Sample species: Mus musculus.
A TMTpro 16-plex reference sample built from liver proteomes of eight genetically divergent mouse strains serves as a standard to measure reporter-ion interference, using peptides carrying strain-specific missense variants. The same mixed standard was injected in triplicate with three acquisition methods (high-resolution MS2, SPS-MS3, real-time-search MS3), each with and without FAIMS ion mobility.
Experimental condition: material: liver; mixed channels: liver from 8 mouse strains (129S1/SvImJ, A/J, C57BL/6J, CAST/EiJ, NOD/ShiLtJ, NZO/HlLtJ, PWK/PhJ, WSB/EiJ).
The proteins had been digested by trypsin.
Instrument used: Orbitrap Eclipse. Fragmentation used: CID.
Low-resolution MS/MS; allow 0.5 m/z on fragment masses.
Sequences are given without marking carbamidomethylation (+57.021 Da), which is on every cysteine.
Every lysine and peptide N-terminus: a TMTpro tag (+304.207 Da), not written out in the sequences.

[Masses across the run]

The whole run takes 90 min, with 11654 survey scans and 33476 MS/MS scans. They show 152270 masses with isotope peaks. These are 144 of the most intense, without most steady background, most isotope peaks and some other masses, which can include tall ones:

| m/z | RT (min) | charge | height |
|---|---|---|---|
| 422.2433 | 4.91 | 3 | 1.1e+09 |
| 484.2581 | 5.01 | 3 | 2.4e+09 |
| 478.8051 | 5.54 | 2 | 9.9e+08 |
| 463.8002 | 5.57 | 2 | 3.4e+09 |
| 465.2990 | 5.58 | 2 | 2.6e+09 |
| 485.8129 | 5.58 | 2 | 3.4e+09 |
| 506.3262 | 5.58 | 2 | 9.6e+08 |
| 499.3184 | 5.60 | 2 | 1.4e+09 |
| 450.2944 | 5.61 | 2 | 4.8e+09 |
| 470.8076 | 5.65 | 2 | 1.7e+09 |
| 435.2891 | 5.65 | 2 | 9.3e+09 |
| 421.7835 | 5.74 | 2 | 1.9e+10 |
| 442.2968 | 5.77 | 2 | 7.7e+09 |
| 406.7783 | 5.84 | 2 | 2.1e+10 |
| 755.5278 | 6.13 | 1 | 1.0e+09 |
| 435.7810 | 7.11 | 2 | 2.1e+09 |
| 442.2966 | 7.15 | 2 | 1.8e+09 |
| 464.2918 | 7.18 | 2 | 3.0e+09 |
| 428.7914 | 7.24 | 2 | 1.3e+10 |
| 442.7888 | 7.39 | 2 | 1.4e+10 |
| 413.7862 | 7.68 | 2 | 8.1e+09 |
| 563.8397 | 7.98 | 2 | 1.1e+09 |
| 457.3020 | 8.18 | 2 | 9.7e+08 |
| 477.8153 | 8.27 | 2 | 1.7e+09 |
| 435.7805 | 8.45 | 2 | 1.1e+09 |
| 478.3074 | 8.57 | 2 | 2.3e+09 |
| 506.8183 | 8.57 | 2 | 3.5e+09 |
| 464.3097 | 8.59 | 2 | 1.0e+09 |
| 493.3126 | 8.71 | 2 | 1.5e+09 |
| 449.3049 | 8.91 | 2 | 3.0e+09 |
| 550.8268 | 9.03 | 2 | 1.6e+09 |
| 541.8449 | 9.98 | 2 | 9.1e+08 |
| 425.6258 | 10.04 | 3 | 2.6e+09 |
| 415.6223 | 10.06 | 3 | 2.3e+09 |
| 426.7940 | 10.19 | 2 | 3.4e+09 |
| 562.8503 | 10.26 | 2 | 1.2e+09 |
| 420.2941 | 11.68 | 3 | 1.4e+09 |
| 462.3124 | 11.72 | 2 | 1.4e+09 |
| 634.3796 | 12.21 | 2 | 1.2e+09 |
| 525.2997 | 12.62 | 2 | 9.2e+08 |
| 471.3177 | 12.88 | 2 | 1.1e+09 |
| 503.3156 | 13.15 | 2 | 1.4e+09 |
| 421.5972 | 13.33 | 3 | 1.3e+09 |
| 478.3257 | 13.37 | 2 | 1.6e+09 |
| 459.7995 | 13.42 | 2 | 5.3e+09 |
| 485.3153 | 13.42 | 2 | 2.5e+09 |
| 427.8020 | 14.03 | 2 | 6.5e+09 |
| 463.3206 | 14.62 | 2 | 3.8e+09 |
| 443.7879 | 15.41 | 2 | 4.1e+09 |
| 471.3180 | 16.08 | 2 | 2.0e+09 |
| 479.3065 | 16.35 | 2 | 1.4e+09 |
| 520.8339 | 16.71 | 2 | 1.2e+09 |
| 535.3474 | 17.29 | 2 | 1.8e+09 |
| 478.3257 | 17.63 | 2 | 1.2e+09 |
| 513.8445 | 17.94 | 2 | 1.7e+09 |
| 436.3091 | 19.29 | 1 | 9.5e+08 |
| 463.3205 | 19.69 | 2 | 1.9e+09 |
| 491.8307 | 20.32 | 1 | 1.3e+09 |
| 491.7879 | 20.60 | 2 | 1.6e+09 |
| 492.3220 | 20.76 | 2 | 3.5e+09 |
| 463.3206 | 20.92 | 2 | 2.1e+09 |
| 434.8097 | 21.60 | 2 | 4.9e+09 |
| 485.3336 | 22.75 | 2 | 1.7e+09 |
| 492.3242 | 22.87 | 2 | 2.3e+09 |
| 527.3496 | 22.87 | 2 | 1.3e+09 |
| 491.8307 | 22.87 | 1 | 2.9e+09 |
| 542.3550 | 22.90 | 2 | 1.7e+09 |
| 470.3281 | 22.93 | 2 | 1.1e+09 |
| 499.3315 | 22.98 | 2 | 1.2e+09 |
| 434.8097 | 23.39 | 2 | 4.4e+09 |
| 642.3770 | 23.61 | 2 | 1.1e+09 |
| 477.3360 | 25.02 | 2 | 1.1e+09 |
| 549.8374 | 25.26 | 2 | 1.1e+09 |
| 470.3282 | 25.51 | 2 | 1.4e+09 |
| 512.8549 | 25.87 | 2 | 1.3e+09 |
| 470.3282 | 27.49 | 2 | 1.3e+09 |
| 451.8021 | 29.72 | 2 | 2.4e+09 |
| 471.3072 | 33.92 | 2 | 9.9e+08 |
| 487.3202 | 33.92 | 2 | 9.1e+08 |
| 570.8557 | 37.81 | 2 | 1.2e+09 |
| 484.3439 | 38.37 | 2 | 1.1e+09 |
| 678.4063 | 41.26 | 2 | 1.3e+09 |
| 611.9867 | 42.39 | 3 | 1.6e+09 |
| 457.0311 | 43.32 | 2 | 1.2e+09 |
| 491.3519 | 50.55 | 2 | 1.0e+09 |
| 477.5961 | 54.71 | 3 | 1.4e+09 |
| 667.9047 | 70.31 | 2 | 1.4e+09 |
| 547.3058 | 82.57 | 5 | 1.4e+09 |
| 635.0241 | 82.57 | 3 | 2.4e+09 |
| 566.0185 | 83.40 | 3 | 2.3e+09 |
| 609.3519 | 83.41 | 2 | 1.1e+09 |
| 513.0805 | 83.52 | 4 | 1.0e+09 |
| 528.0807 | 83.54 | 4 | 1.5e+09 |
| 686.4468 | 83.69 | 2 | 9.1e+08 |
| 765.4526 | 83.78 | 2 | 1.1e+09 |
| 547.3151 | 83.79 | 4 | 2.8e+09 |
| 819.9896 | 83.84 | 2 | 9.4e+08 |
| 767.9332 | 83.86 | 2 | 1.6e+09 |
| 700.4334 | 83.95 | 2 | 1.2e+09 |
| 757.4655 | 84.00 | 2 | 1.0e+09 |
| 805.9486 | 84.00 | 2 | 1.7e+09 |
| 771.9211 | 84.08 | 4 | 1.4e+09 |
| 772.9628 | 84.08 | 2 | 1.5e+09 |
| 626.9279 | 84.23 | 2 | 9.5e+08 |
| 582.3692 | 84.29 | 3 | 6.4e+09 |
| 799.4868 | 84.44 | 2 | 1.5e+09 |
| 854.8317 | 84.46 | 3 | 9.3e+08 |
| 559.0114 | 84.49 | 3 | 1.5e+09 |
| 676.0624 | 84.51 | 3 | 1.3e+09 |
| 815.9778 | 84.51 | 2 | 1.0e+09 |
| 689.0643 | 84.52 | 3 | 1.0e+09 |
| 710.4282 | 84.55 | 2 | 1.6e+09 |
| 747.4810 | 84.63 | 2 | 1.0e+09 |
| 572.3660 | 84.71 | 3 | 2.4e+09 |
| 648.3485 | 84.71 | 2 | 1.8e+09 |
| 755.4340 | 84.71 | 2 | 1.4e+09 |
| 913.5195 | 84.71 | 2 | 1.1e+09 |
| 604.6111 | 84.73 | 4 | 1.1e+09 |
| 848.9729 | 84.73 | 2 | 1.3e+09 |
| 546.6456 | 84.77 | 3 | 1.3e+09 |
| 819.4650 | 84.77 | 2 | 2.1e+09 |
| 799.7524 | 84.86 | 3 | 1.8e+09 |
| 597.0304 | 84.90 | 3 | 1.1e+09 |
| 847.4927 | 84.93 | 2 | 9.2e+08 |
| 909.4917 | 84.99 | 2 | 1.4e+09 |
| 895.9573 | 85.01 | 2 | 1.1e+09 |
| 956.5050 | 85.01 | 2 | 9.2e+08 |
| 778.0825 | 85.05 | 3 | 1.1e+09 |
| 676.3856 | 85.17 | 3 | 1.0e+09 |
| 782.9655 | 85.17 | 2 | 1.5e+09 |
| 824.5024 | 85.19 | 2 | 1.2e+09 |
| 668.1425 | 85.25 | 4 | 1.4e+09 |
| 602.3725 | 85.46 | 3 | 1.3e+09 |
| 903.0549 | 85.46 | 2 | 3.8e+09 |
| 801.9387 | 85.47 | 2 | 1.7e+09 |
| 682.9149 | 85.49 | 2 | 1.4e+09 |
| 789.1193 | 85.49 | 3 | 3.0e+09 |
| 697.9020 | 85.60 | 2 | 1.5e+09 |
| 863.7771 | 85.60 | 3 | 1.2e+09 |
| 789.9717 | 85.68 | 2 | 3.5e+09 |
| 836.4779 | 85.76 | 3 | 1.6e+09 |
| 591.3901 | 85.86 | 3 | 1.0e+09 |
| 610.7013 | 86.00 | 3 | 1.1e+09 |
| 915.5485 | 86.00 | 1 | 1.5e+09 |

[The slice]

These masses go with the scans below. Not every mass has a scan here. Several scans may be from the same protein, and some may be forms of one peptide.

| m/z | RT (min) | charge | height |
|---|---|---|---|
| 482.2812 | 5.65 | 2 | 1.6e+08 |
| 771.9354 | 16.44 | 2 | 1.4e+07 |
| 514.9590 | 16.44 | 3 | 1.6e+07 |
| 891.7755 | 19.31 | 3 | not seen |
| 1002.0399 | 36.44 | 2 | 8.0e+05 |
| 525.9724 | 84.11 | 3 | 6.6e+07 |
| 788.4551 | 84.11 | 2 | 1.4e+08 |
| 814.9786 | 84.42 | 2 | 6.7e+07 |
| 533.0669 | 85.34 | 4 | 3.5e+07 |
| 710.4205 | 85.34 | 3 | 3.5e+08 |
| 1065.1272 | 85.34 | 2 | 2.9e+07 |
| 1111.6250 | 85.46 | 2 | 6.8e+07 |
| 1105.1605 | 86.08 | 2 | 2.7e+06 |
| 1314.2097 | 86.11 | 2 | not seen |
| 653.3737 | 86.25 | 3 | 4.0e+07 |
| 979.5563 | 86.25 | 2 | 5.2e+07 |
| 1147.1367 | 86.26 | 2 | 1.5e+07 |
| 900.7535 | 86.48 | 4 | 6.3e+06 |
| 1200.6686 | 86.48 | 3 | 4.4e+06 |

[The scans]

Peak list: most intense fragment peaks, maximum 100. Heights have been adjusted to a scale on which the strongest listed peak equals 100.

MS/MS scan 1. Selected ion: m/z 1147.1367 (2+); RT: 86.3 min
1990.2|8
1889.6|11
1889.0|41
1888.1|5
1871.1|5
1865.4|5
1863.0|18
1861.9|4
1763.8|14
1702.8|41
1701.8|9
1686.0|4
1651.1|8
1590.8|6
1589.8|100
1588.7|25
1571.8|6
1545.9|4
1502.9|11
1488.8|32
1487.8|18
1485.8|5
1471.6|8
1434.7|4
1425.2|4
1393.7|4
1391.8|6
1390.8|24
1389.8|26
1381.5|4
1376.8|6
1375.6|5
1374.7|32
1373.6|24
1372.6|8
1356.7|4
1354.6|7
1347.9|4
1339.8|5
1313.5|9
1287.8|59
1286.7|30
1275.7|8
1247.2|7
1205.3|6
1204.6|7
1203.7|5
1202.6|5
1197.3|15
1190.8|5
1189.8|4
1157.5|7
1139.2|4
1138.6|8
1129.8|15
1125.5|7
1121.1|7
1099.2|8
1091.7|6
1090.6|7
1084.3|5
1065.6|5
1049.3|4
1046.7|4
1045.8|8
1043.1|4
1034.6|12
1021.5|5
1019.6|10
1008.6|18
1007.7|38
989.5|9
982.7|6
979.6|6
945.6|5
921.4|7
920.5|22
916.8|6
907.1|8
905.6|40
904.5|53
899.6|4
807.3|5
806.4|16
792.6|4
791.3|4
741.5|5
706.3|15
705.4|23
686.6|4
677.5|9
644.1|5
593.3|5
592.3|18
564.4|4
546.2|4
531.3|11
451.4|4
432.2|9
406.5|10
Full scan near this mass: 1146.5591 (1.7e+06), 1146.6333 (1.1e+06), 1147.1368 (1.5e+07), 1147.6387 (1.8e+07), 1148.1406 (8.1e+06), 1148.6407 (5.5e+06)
Peaks accounted for:
y7	904.5
b6	1007.7
y11	1286.7
b10	1389.8
y14	1588.7
b10 13C	1390.8
y12	1373.6
b3	705.4
b5	920.5
y13	1487.8
b2	592.3
b6 13C	1008.6
b4	806.4
y4	531.3
b11	1502.9
y8	1019.6
a3	677.5
b6-H2O	989.5
y15	1701.8
y3	432.2
b10-NH3	1372.6
y9	1090.6
b5 13C	921.4
a6	979.6
y14-NH3	1571.8
y9 13C	1091.7
b8	1203.7
b11-NH3	1485.8
y16	1888.1
b2 13C	593.3
b4 13C	807.3
a2	564.4
y12-NH3	1356.7
y6	791.3
b14	1861.9
Leading candidate: TWITNSPVADLFIVWAR (almost certain)
From: Glutaryl-CoA dehydrogenase, mitochondrial (Gcdh, Q60759)

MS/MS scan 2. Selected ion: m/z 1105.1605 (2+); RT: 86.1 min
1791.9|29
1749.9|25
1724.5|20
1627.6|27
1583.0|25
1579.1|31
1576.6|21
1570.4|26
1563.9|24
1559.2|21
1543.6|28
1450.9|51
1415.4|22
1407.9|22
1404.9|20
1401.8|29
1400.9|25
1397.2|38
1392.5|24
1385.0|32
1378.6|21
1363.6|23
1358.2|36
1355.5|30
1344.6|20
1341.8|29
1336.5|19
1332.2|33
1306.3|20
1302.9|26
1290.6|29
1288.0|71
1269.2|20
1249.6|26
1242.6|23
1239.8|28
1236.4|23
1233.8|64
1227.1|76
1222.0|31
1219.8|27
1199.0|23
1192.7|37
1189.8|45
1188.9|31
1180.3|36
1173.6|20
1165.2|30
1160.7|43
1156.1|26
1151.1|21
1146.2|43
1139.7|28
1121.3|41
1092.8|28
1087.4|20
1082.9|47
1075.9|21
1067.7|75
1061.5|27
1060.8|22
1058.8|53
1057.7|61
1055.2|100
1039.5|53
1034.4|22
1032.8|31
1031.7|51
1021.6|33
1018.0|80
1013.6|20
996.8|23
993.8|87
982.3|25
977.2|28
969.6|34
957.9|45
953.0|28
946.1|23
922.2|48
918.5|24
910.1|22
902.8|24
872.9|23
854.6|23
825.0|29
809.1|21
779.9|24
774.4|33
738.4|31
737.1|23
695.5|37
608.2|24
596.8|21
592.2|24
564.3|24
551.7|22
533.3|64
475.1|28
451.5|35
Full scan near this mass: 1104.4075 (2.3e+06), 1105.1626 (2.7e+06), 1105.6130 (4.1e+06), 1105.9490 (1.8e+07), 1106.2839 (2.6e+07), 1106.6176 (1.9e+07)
Peaks accounted for:
b2	533.3
y10	1450.9
y3	695.5
y1	451.5
y6	1021.6
b8	1188.9
y13	1791.9
y8	1249.6
b10	1400.9
y2	564.3
y11	1563.9
Leading candidate: LDILSNDLVINMLK (almost certain)
From: Fructose-1,6-bisphosphatase 1 (Fbp1, Q9QXD6)

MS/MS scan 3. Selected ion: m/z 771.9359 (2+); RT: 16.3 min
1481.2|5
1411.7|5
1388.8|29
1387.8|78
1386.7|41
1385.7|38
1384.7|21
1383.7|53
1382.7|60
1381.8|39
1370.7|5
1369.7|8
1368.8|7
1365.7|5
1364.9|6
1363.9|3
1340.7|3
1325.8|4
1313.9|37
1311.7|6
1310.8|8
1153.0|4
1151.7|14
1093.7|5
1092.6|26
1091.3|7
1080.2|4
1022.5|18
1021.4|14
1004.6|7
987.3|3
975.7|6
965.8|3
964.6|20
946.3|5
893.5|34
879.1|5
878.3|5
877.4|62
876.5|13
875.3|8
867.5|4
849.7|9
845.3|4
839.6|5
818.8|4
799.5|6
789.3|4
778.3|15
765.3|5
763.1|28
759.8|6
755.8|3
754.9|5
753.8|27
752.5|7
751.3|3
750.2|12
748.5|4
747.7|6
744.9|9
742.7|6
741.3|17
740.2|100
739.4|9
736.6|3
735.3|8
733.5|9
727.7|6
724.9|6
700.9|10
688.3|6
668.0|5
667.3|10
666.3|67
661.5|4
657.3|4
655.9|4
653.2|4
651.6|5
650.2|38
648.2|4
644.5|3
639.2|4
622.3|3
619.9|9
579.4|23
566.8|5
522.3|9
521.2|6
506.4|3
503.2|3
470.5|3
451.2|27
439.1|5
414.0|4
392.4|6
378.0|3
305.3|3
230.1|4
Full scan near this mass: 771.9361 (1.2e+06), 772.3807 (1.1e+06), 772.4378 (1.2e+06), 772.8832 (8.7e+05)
Peaks accounted for:
y4	666.3
b5	877.4
b3	650.2
y6	893.5
precursor-H2O(2+)	763.1
y1	451.2
b8	1092.6
y3	579.4
b6	964.6
y7	1022.5
b4	778.3
b7	1021.4
y8	1151.7
y6-NH3	876.5
y4 13C	667.3
y2	522.3
b2	521.2
b1	392.4
y5	765.3
b5 13C	878.3
b6-H2O	946.3
b8 13C	1093.7
b2-H2O	503.2
a3	622.3
Leading candidate: SEEQVSGAK (almost certain)
From: 2-hydroxyacyl-CoA lyase 1 (Hacl1, Q9QXE0)

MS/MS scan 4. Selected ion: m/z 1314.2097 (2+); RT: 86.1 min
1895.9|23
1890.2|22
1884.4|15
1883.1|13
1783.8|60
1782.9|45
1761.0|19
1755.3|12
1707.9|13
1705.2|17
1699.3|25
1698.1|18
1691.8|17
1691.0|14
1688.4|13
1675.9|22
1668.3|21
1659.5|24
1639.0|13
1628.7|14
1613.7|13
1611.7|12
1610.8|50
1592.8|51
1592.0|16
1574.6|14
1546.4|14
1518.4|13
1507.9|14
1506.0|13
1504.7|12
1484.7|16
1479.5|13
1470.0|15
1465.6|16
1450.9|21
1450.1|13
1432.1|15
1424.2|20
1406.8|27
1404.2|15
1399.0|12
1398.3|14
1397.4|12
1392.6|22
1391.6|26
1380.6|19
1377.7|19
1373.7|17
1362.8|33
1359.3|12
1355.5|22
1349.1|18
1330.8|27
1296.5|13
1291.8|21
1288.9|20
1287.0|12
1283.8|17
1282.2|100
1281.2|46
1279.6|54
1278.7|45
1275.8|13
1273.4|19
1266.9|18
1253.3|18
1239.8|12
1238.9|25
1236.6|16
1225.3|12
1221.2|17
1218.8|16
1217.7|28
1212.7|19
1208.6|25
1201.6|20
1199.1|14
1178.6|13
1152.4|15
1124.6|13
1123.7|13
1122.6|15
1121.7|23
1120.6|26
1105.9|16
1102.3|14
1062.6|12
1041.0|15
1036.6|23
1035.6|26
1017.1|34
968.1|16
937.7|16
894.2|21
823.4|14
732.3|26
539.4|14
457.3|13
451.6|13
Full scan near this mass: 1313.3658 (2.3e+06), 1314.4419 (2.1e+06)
Peaks accounted for:
y13	1278.7
b11	1406.8
y11	1120.6
y14	1391.6
y8	732.3
a9	1208.6
b15	1895.9
b7	1036.6
y11 13C	1121.7
y14 13C	1392.6
b13-H2O	1675.9
b9	1236.6
b12	1507.9
b2	539.4
y5	457.3
y15	1504.7
Leading candidate: FSGN(+0.98)LLVSLLGTWSDTSSGGPAR (more likely than not); or FSGNLLVSLLGTWSDTSSGGPAR picked at isotope +1 (less likely)
Deamidation and a 13C precursor both add about 1 Da.
From: Protein transport protein Sec61 subunit alpha isoform 1 (Sec61a1, P61620)

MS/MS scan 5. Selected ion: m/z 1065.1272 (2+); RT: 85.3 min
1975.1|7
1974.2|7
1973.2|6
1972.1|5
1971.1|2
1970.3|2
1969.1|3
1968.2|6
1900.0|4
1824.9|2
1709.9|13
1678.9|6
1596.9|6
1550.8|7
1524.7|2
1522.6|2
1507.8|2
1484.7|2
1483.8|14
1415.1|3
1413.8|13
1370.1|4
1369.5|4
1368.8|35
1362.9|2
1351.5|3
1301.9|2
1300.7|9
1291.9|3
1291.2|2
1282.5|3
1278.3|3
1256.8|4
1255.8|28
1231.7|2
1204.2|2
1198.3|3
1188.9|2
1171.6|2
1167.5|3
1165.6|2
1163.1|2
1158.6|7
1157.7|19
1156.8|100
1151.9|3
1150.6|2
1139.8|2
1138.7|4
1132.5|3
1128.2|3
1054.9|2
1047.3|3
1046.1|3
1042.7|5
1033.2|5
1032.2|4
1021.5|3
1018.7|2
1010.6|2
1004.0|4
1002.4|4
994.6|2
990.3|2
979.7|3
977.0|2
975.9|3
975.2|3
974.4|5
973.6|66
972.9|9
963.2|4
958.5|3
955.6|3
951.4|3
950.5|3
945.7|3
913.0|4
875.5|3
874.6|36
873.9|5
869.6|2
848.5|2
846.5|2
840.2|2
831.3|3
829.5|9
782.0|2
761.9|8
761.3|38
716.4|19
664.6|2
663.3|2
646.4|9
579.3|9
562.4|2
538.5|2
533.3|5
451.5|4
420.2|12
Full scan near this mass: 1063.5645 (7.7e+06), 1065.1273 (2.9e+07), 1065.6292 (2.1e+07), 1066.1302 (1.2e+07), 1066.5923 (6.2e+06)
Peaks accounted for:
y7	1156.8
b6	973.6
b4	761.3
b5	874.6
y9	1368.8
y8	1255.8
y3	716.4
y7 13C	1157.7
y10	1483.8
b10	1413.8
y12	1709.9
b1	420.2
y4	829.5
y2	579.3
b3	646.4
b9	1300.7
b11	1550.8
y11	1596.9
b12	1678.9
b2	533.3
b6 13C	974.4
y7-H2O	1138.7
y8 13C	1256.8
b6-H2O	955.6
y5	958.5
b5 13C	875.5
y2-NH3	562.4
y10 13C	1484.7
a5	846.5
b9 13C	1301.9
b8	1171.6
y7-H2O 13C	1139.8
Leading candidate: DILDIVPTEIHQK (almost certain)
From: Fructose-1,6-bisphosphatase 1 (Fbp1, Q9QXD6)

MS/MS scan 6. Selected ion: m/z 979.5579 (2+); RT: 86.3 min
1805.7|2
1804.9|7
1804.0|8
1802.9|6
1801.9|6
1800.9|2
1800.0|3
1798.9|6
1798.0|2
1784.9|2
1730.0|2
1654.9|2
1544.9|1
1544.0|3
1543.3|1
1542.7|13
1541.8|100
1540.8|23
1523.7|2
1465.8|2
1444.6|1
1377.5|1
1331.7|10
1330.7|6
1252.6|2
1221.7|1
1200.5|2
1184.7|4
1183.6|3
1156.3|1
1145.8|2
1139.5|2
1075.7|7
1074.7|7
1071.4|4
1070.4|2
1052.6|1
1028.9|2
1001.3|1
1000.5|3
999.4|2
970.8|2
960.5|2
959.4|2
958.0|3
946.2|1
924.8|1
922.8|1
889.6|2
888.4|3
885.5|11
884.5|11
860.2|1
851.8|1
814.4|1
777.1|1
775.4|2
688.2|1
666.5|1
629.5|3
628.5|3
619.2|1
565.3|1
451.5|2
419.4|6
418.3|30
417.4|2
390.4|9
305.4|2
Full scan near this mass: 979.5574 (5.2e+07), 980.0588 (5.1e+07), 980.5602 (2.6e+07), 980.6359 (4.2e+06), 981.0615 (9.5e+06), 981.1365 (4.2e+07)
Peaks accounted for:
b1	418.3
y14	1540.8
y8	884.5
a1	390.4
b7	1074.7
b1 13C	419.4
y12	1330.7
b3	628.5
b5	888.4
y11	1183.6
b8	1145.8
y9	999.4
y5	565.3
Leading candidate: LPIFIADAFTATAFR (almost certain)
From: Phenazine biosynthesis-like domain-containing protein 2 (Pbld2, Q9CXN7) (or a close relative)

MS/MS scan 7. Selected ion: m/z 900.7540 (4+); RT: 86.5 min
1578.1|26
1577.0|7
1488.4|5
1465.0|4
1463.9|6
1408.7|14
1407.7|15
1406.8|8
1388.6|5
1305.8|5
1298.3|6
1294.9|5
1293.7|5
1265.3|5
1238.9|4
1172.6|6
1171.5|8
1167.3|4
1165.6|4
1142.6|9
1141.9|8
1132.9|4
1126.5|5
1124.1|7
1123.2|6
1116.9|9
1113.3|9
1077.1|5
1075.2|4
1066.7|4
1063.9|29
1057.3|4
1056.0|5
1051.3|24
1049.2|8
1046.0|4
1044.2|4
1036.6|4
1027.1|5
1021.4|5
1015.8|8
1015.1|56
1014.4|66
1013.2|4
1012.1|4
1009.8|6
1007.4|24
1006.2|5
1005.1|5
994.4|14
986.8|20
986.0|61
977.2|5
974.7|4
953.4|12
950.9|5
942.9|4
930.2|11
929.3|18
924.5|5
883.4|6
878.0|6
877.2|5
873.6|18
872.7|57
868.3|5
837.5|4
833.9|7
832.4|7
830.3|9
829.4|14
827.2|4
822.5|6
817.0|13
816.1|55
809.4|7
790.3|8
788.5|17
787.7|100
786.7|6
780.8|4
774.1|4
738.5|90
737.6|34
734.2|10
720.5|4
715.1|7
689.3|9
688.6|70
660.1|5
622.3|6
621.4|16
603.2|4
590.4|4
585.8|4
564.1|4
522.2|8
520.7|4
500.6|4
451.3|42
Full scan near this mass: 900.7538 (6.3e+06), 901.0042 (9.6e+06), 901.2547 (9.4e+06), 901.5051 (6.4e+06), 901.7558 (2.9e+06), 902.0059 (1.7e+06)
Peaks accounted for:
b11(2+)	787.7
b9(2+)	688.6
y17(2+)	1014.4
y16(2+)	986.0
b13(2+)	872.7
b12(2+)	816.1
y1	451.3
y18(2+)	1063.9
y15(2+)	929.3
y3 or a3	621.4
b18(2+)	1142.6
y19(2+)	1113.3
y20(2+)	1141.9
b7	1171.5
b7 13C	1172.6
Leading candidate: TQDVEYMFGVVGIPVTEIALAAQELGIK (highly likely)
From: 2-hydroxyacyl-CoA lyase 1 (Hacl1, Q9QXE0)

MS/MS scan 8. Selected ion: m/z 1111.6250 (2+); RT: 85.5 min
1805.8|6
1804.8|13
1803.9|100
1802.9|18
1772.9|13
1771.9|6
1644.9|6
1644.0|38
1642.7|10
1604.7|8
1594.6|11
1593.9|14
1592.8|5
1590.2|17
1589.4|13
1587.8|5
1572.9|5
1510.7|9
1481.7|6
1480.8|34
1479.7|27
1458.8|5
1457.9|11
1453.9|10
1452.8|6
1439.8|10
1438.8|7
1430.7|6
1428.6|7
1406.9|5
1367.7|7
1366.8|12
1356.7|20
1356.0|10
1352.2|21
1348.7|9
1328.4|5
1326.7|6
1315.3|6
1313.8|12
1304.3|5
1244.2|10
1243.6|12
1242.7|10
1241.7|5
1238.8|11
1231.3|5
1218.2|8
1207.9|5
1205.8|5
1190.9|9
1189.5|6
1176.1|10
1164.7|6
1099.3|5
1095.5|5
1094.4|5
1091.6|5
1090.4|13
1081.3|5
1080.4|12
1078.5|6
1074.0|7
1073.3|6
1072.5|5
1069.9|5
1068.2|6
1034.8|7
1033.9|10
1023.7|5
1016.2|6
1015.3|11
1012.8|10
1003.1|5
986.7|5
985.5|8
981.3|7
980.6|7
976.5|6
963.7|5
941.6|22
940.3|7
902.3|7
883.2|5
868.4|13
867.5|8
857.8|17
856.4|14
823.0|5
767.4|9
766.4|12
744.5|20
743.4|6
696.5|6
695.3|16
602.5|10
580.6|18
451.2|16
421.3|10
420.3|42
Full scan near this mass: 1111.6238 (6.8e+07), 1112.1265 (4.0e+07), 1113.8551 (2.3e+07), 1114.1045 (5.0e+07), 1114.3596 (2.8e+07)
Peaks accounted for:
b1	420.3
y10	1479.7
y13	1802.9
y3	695.3
y1	451.2
b5	856.4
y4	766.4
y9	1366.8
b12	1642.7
a3	602.5
b10-NH3	1439.8
b1 13C	421.3
b8	1242.7
y9-H2O	1348.7
b11-NH3	1510.7
b6	985.5
y5	867.5
y6	980.6
y9 13C	1367.7
b10-H2O	1438.8
b13	1771.9
b4	743.4
y11	1592.8
Leading candidate: DPLILEEQLTADEK (almost certain)
From: Glutaryl-CoA dehydrogenase, mitochondrial (Gcdh, Q60759)

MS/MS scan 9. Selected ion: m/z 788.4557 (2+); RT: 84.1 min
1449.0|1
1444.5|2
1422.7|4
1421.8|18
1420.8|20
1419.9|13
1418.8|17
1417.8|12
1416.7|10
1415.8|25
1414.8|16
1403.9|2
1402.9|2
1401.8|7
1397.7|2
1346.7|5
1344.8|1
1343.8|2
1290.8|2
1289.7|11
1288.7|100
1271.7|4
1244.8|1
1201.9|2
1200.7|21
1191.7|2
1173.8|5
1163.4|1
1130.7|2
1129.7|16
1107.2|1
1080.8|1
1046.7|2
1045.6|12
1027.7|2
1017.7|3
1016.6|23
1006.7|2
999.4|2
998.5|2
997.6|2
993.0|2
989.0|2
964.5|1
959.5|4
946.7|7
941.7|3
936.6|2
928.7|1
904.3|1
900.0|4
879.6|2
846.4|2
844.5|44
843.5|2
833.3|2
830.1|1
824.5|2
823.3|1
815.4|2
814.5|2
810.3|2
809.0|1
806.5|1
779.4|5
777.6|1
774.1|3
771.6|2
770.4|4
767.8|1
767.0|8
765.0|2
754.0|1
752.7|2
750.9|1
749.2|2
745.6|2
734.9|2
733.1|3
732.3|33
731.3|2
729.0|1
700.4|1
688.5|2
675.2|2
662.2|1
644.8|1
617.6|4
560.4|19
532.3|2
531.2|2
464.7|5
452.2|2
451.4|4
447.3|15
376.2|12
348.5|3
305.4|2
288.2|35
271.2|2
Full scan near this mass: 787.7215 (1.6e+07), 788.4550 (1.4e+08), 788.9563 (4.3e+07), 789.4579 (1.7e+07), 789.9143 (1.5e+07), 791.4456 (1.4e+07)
Peaks accounted for:
b10	1288.7
y7	844.5
y2	288.2
b5	732.3
y9	1016.6
y11	1200.7
b3	560.4
y10	1129.7
b2	447.3
b1	376.2
b8	1045.6
b10 13C	1289.7
b7	946.7
b11	1401.8
precursor-H2O(2+)	779.4
b9	1173.8
b10-NH3	1271.7
b4	617.6
y8	959.5
y11 13C	1201.9
y9-H2O	998.5
a3	532.3
y10 13C	1130.7
b11 13C	1402.9
y4	531.2
y2-NH3	271.2
b8 13C	1046.7
y9-H2O 13C	999.4
Leading candidate: AAIGDTLVQDIR (almost certain)
From: Phenazine biosynthesis-like domain-containing protein 2 (Pbld2, Q9CXN7) (or a close relative)

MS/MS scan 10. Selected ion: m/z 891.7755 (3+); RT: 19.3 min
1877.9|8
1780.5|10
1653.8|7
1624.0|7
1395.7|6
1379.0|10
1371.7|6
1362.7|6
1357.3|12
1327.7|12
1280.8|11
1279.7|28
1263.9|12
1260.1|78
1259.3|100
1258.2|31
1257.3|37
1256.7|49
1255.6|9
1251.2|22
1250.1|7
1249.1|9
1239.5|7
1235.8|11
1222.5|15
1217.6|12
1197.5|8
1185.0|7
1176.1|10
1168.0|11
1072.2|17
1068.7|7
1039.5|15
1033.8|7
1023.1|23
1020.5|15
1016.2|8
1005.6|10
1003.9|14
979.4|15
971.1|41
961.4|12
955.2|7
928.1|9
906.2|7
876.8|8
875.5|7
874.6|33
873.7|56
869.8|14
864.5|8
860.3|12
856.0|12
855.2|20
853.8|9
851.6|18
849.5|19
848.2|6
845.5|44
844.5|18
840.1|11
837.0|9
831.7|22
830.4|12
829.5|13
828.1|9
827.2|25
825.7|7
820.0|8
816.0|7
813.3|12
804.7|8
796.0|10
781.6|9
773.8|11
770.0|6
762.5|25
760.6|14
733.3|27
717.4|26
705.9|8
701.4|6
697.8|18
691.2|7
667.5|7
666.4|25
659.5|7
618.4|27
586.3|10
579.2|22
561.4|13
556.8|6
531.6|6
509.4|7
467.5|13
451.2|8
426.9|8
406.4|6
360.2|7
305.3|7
Relative to scan 3, the neutral mass is about 1130.45 Da heavier. Shared peaks include that scan's y1, y3 and y4.
Peaks accounted for:
y16(2+)	971.1
b10	1279.7
b4	733.3
b3	618.4
y4	666.4
y3	579.2
y10(2+)	697.8
y18(2+)	1072.2
b7	1020.5
y3-H2O	561.4
b10 13C	1280.8
y7-NH3	1005.6
y1	451.2
y13	1653.8
y4 13C	667.5
b15(2+)	955.2
Leading candidate: PESN(+0.98)SAEGSDRSEEQVSGAK (almost certain)
From: 2-hydroxyacyl-CoA lyase 1 (Hacl1, Q9QXE0)

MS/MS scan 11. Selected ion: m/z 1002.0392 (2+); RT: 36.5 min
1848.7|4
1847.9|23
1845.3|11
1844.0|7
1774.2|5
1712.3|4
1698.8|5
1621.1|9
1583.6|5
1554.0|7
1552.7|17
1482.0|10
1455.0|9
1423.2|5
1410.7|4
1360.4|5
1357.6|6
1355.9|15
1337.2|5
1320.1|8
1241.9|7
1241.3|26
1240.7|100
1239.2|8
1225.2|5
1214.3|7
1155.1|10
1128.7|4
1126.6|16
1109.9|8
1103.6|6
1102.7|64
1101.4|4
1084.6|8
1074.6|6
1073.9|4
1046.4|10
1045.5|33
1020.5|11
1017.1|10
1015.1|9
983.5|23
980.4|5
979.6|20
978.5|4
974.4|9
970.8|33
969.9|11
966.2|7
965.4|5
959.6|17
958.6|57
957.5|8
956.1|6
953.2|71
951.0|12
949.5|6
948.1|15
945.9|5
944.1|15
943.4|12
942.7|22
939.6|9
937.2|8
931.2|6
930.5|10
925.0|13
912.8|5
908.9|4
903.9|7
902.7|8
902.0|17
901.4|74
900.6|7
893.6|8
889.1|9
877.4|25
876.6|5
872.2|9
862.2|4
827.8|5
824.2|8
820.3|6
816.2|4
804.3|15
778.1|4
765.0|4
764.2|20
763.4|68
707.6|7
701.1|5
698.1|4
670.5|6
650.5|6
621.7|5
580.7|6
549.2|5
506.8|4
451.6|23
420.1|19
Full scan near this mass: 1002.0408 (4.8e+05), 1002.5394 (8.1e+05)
Peaks accounted for:
y12	1240.7
y7	901.4
b4	763.4
b9	1102.7
y8	958.6
b8	1045.5
b6	877.4
b1	420.1
y8 13C	959.6
b15	1552.7
y10	1126.6
y13	1355.9
y6	804.3
b8 13C	1046.4
b7	974.4
y14	1455.0
b9-H2O	1084.6
a9	1074.6
b9 13C	1103.6
b5	820.3
y4	650.5
b2	549.2
b13	1410.7
Leading candidate: DEVDGGPAGPPGGAAK (almost certain)
From: Cell cycle control protein 50A (Tmem30a, Q8VEK0)

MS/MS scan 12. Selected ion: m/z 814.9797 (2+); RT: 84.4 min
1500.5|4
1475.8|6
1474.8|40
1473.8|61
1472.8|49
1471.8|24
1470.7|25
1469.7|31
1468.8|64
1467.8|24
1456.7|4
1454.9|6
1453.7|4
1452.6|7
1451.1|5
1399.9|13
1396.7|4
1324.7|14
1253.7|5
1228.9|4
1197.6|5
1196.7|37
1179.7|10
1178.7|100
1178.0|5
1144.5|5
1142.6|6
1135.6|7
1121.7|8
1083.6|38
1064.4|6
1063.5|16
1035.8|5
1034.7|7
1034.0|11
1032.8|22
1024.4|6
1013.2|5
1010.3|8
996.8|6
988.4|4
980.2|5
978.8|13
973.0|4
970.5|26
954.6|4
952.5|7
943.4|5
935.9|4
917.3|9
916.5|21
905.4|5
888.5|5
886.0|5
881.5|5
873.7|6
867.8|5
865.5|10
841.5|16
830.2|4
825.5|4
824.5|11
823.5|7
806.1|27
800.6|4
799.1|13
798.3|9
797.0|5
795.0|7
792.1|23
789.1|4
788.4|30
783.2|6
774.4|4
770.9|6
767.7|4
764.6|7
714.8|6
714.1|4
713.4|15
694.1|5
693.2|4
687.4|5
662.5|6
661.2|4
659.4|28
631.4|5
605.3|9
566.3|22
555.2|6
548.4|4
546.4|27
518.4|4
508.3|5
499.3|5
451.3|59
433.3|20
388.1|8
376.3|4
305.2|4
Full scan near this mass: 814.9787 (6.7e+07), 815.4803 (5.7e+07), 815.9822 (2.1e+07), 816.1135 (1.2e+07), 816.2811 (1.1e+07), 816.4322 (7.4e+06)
Peaks accounted for:
b7	1178.7
y1	451.3
y6	1083.6
y7	1196.7
b4	788.4
b3	659.4
b2	546.4
precursor-H2O(2+)	806.1
y5	970.5
y2	566.3
b5	916.5
b1	433.3
b6	1063.5
y4	841.5
y3	713.4
b7 13C	1179.7
y4-H2O	823.5
y5-H2O	952.5
b6 13C	1064.4
y7 13C	1197.6
a5	888.5
a3	631.4
a2	518.4
y2-H2O	548.4
Leading candidate: QLLEQFDK (almost certain)
From: 2-hydroxyacyl-CoA lyase 1 (Hacl1, Q9QXE0)

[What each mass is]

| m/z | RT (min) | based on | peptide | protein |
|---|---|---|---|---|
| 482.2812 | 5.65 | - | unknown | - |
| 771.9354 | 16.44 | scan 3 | SEEQVSGAK | Hacl1 |
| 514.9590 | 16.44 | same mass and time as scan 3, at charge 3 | SEEQVSGAK | Hacl1 |
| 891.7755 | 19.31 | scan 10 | PESN(+0.98)SAEGSDRSEEQVSGAK | Hacl1 |
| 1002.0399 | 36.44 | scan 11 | DEVDGGPAGPPGGAAK | Tmem30a |
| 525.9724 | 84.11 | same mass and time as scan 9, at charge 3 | AAIGDTLVQDIR | Pbld2 (or a close relative) |
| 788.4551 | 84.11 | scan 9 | AAIGDTLVQDIR | Pbld2 (or a close relative) |
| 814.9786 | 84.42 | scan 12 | QLLEQFDK | Hacl1 |
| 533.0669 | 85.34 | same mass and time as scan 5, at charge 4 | DILDIVPTEIHQK | Fbp1 |
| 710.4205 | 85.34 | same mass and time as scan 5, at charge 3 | DILDIVPTEIHQK | Fbp1 |
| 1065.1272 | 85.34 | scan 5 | DILDIVPTEIHQK | Fbp1 |
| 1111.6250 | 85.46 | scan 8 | DPLILEEQLTADEK | Gcdh |
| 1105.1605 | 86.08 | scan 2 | LDILSNDLVINMLK | Fbp1 |
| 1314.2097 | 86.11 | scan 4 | FSGN(+0.98)LLVSLLGTWSDTSSGGPAR (uncertain) | Sec61a1 |
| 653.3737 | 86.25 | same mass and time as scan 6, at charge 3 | LPIFIADAFTATAFR | Pbld2 (or a close relative) |
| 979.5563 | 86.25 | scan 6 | LPIFIADAFTATAFR | Pbld2 (or a close relative) |
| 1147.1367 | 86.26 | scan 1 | TWITNSPVADLFIVWAR | Gcdh |
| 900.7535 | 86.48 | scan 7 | TQDVEYMFGVVGIPVTEIALAAQELGIK | Hacl1 |
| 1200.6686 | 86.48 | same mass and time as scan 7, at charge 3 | TQDVEYMFGVVGIPVTEIALAAQELGIK | Hacl1 |

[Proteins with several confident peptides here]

- Scans 1 and 8: 2 peptides of Glutaryl-CoA dehydrogenase, mitochondrial (Gcdh, Q60759). These scans cover residues 52-65 and 211-227 of its 438 residues.
- Scans 2 and 5: 2 peptides of Fructose-1,6-bisphosphatase 1 (Fbp1, Q9QXD6). These scans cover residues 74-87 and 302-314 of its 338 residues.
- Scans 3, 7, 10 and 12: 4 peptides of 2-hydroxyacyl-CoA lyase 1 (Hacl1, Q9QXE0). These scans cover residues 2-21, 29-56 and 334-341 of its 581 residues.
- Scans 6 and 9: 2 peptides of Phenazine biosynthesis-like domain-containing protein 2 (Pbld2, Q9CXN7). These scans cover residues 3-17 and 142-153 of its 288 residues. Each could also come from a close relative.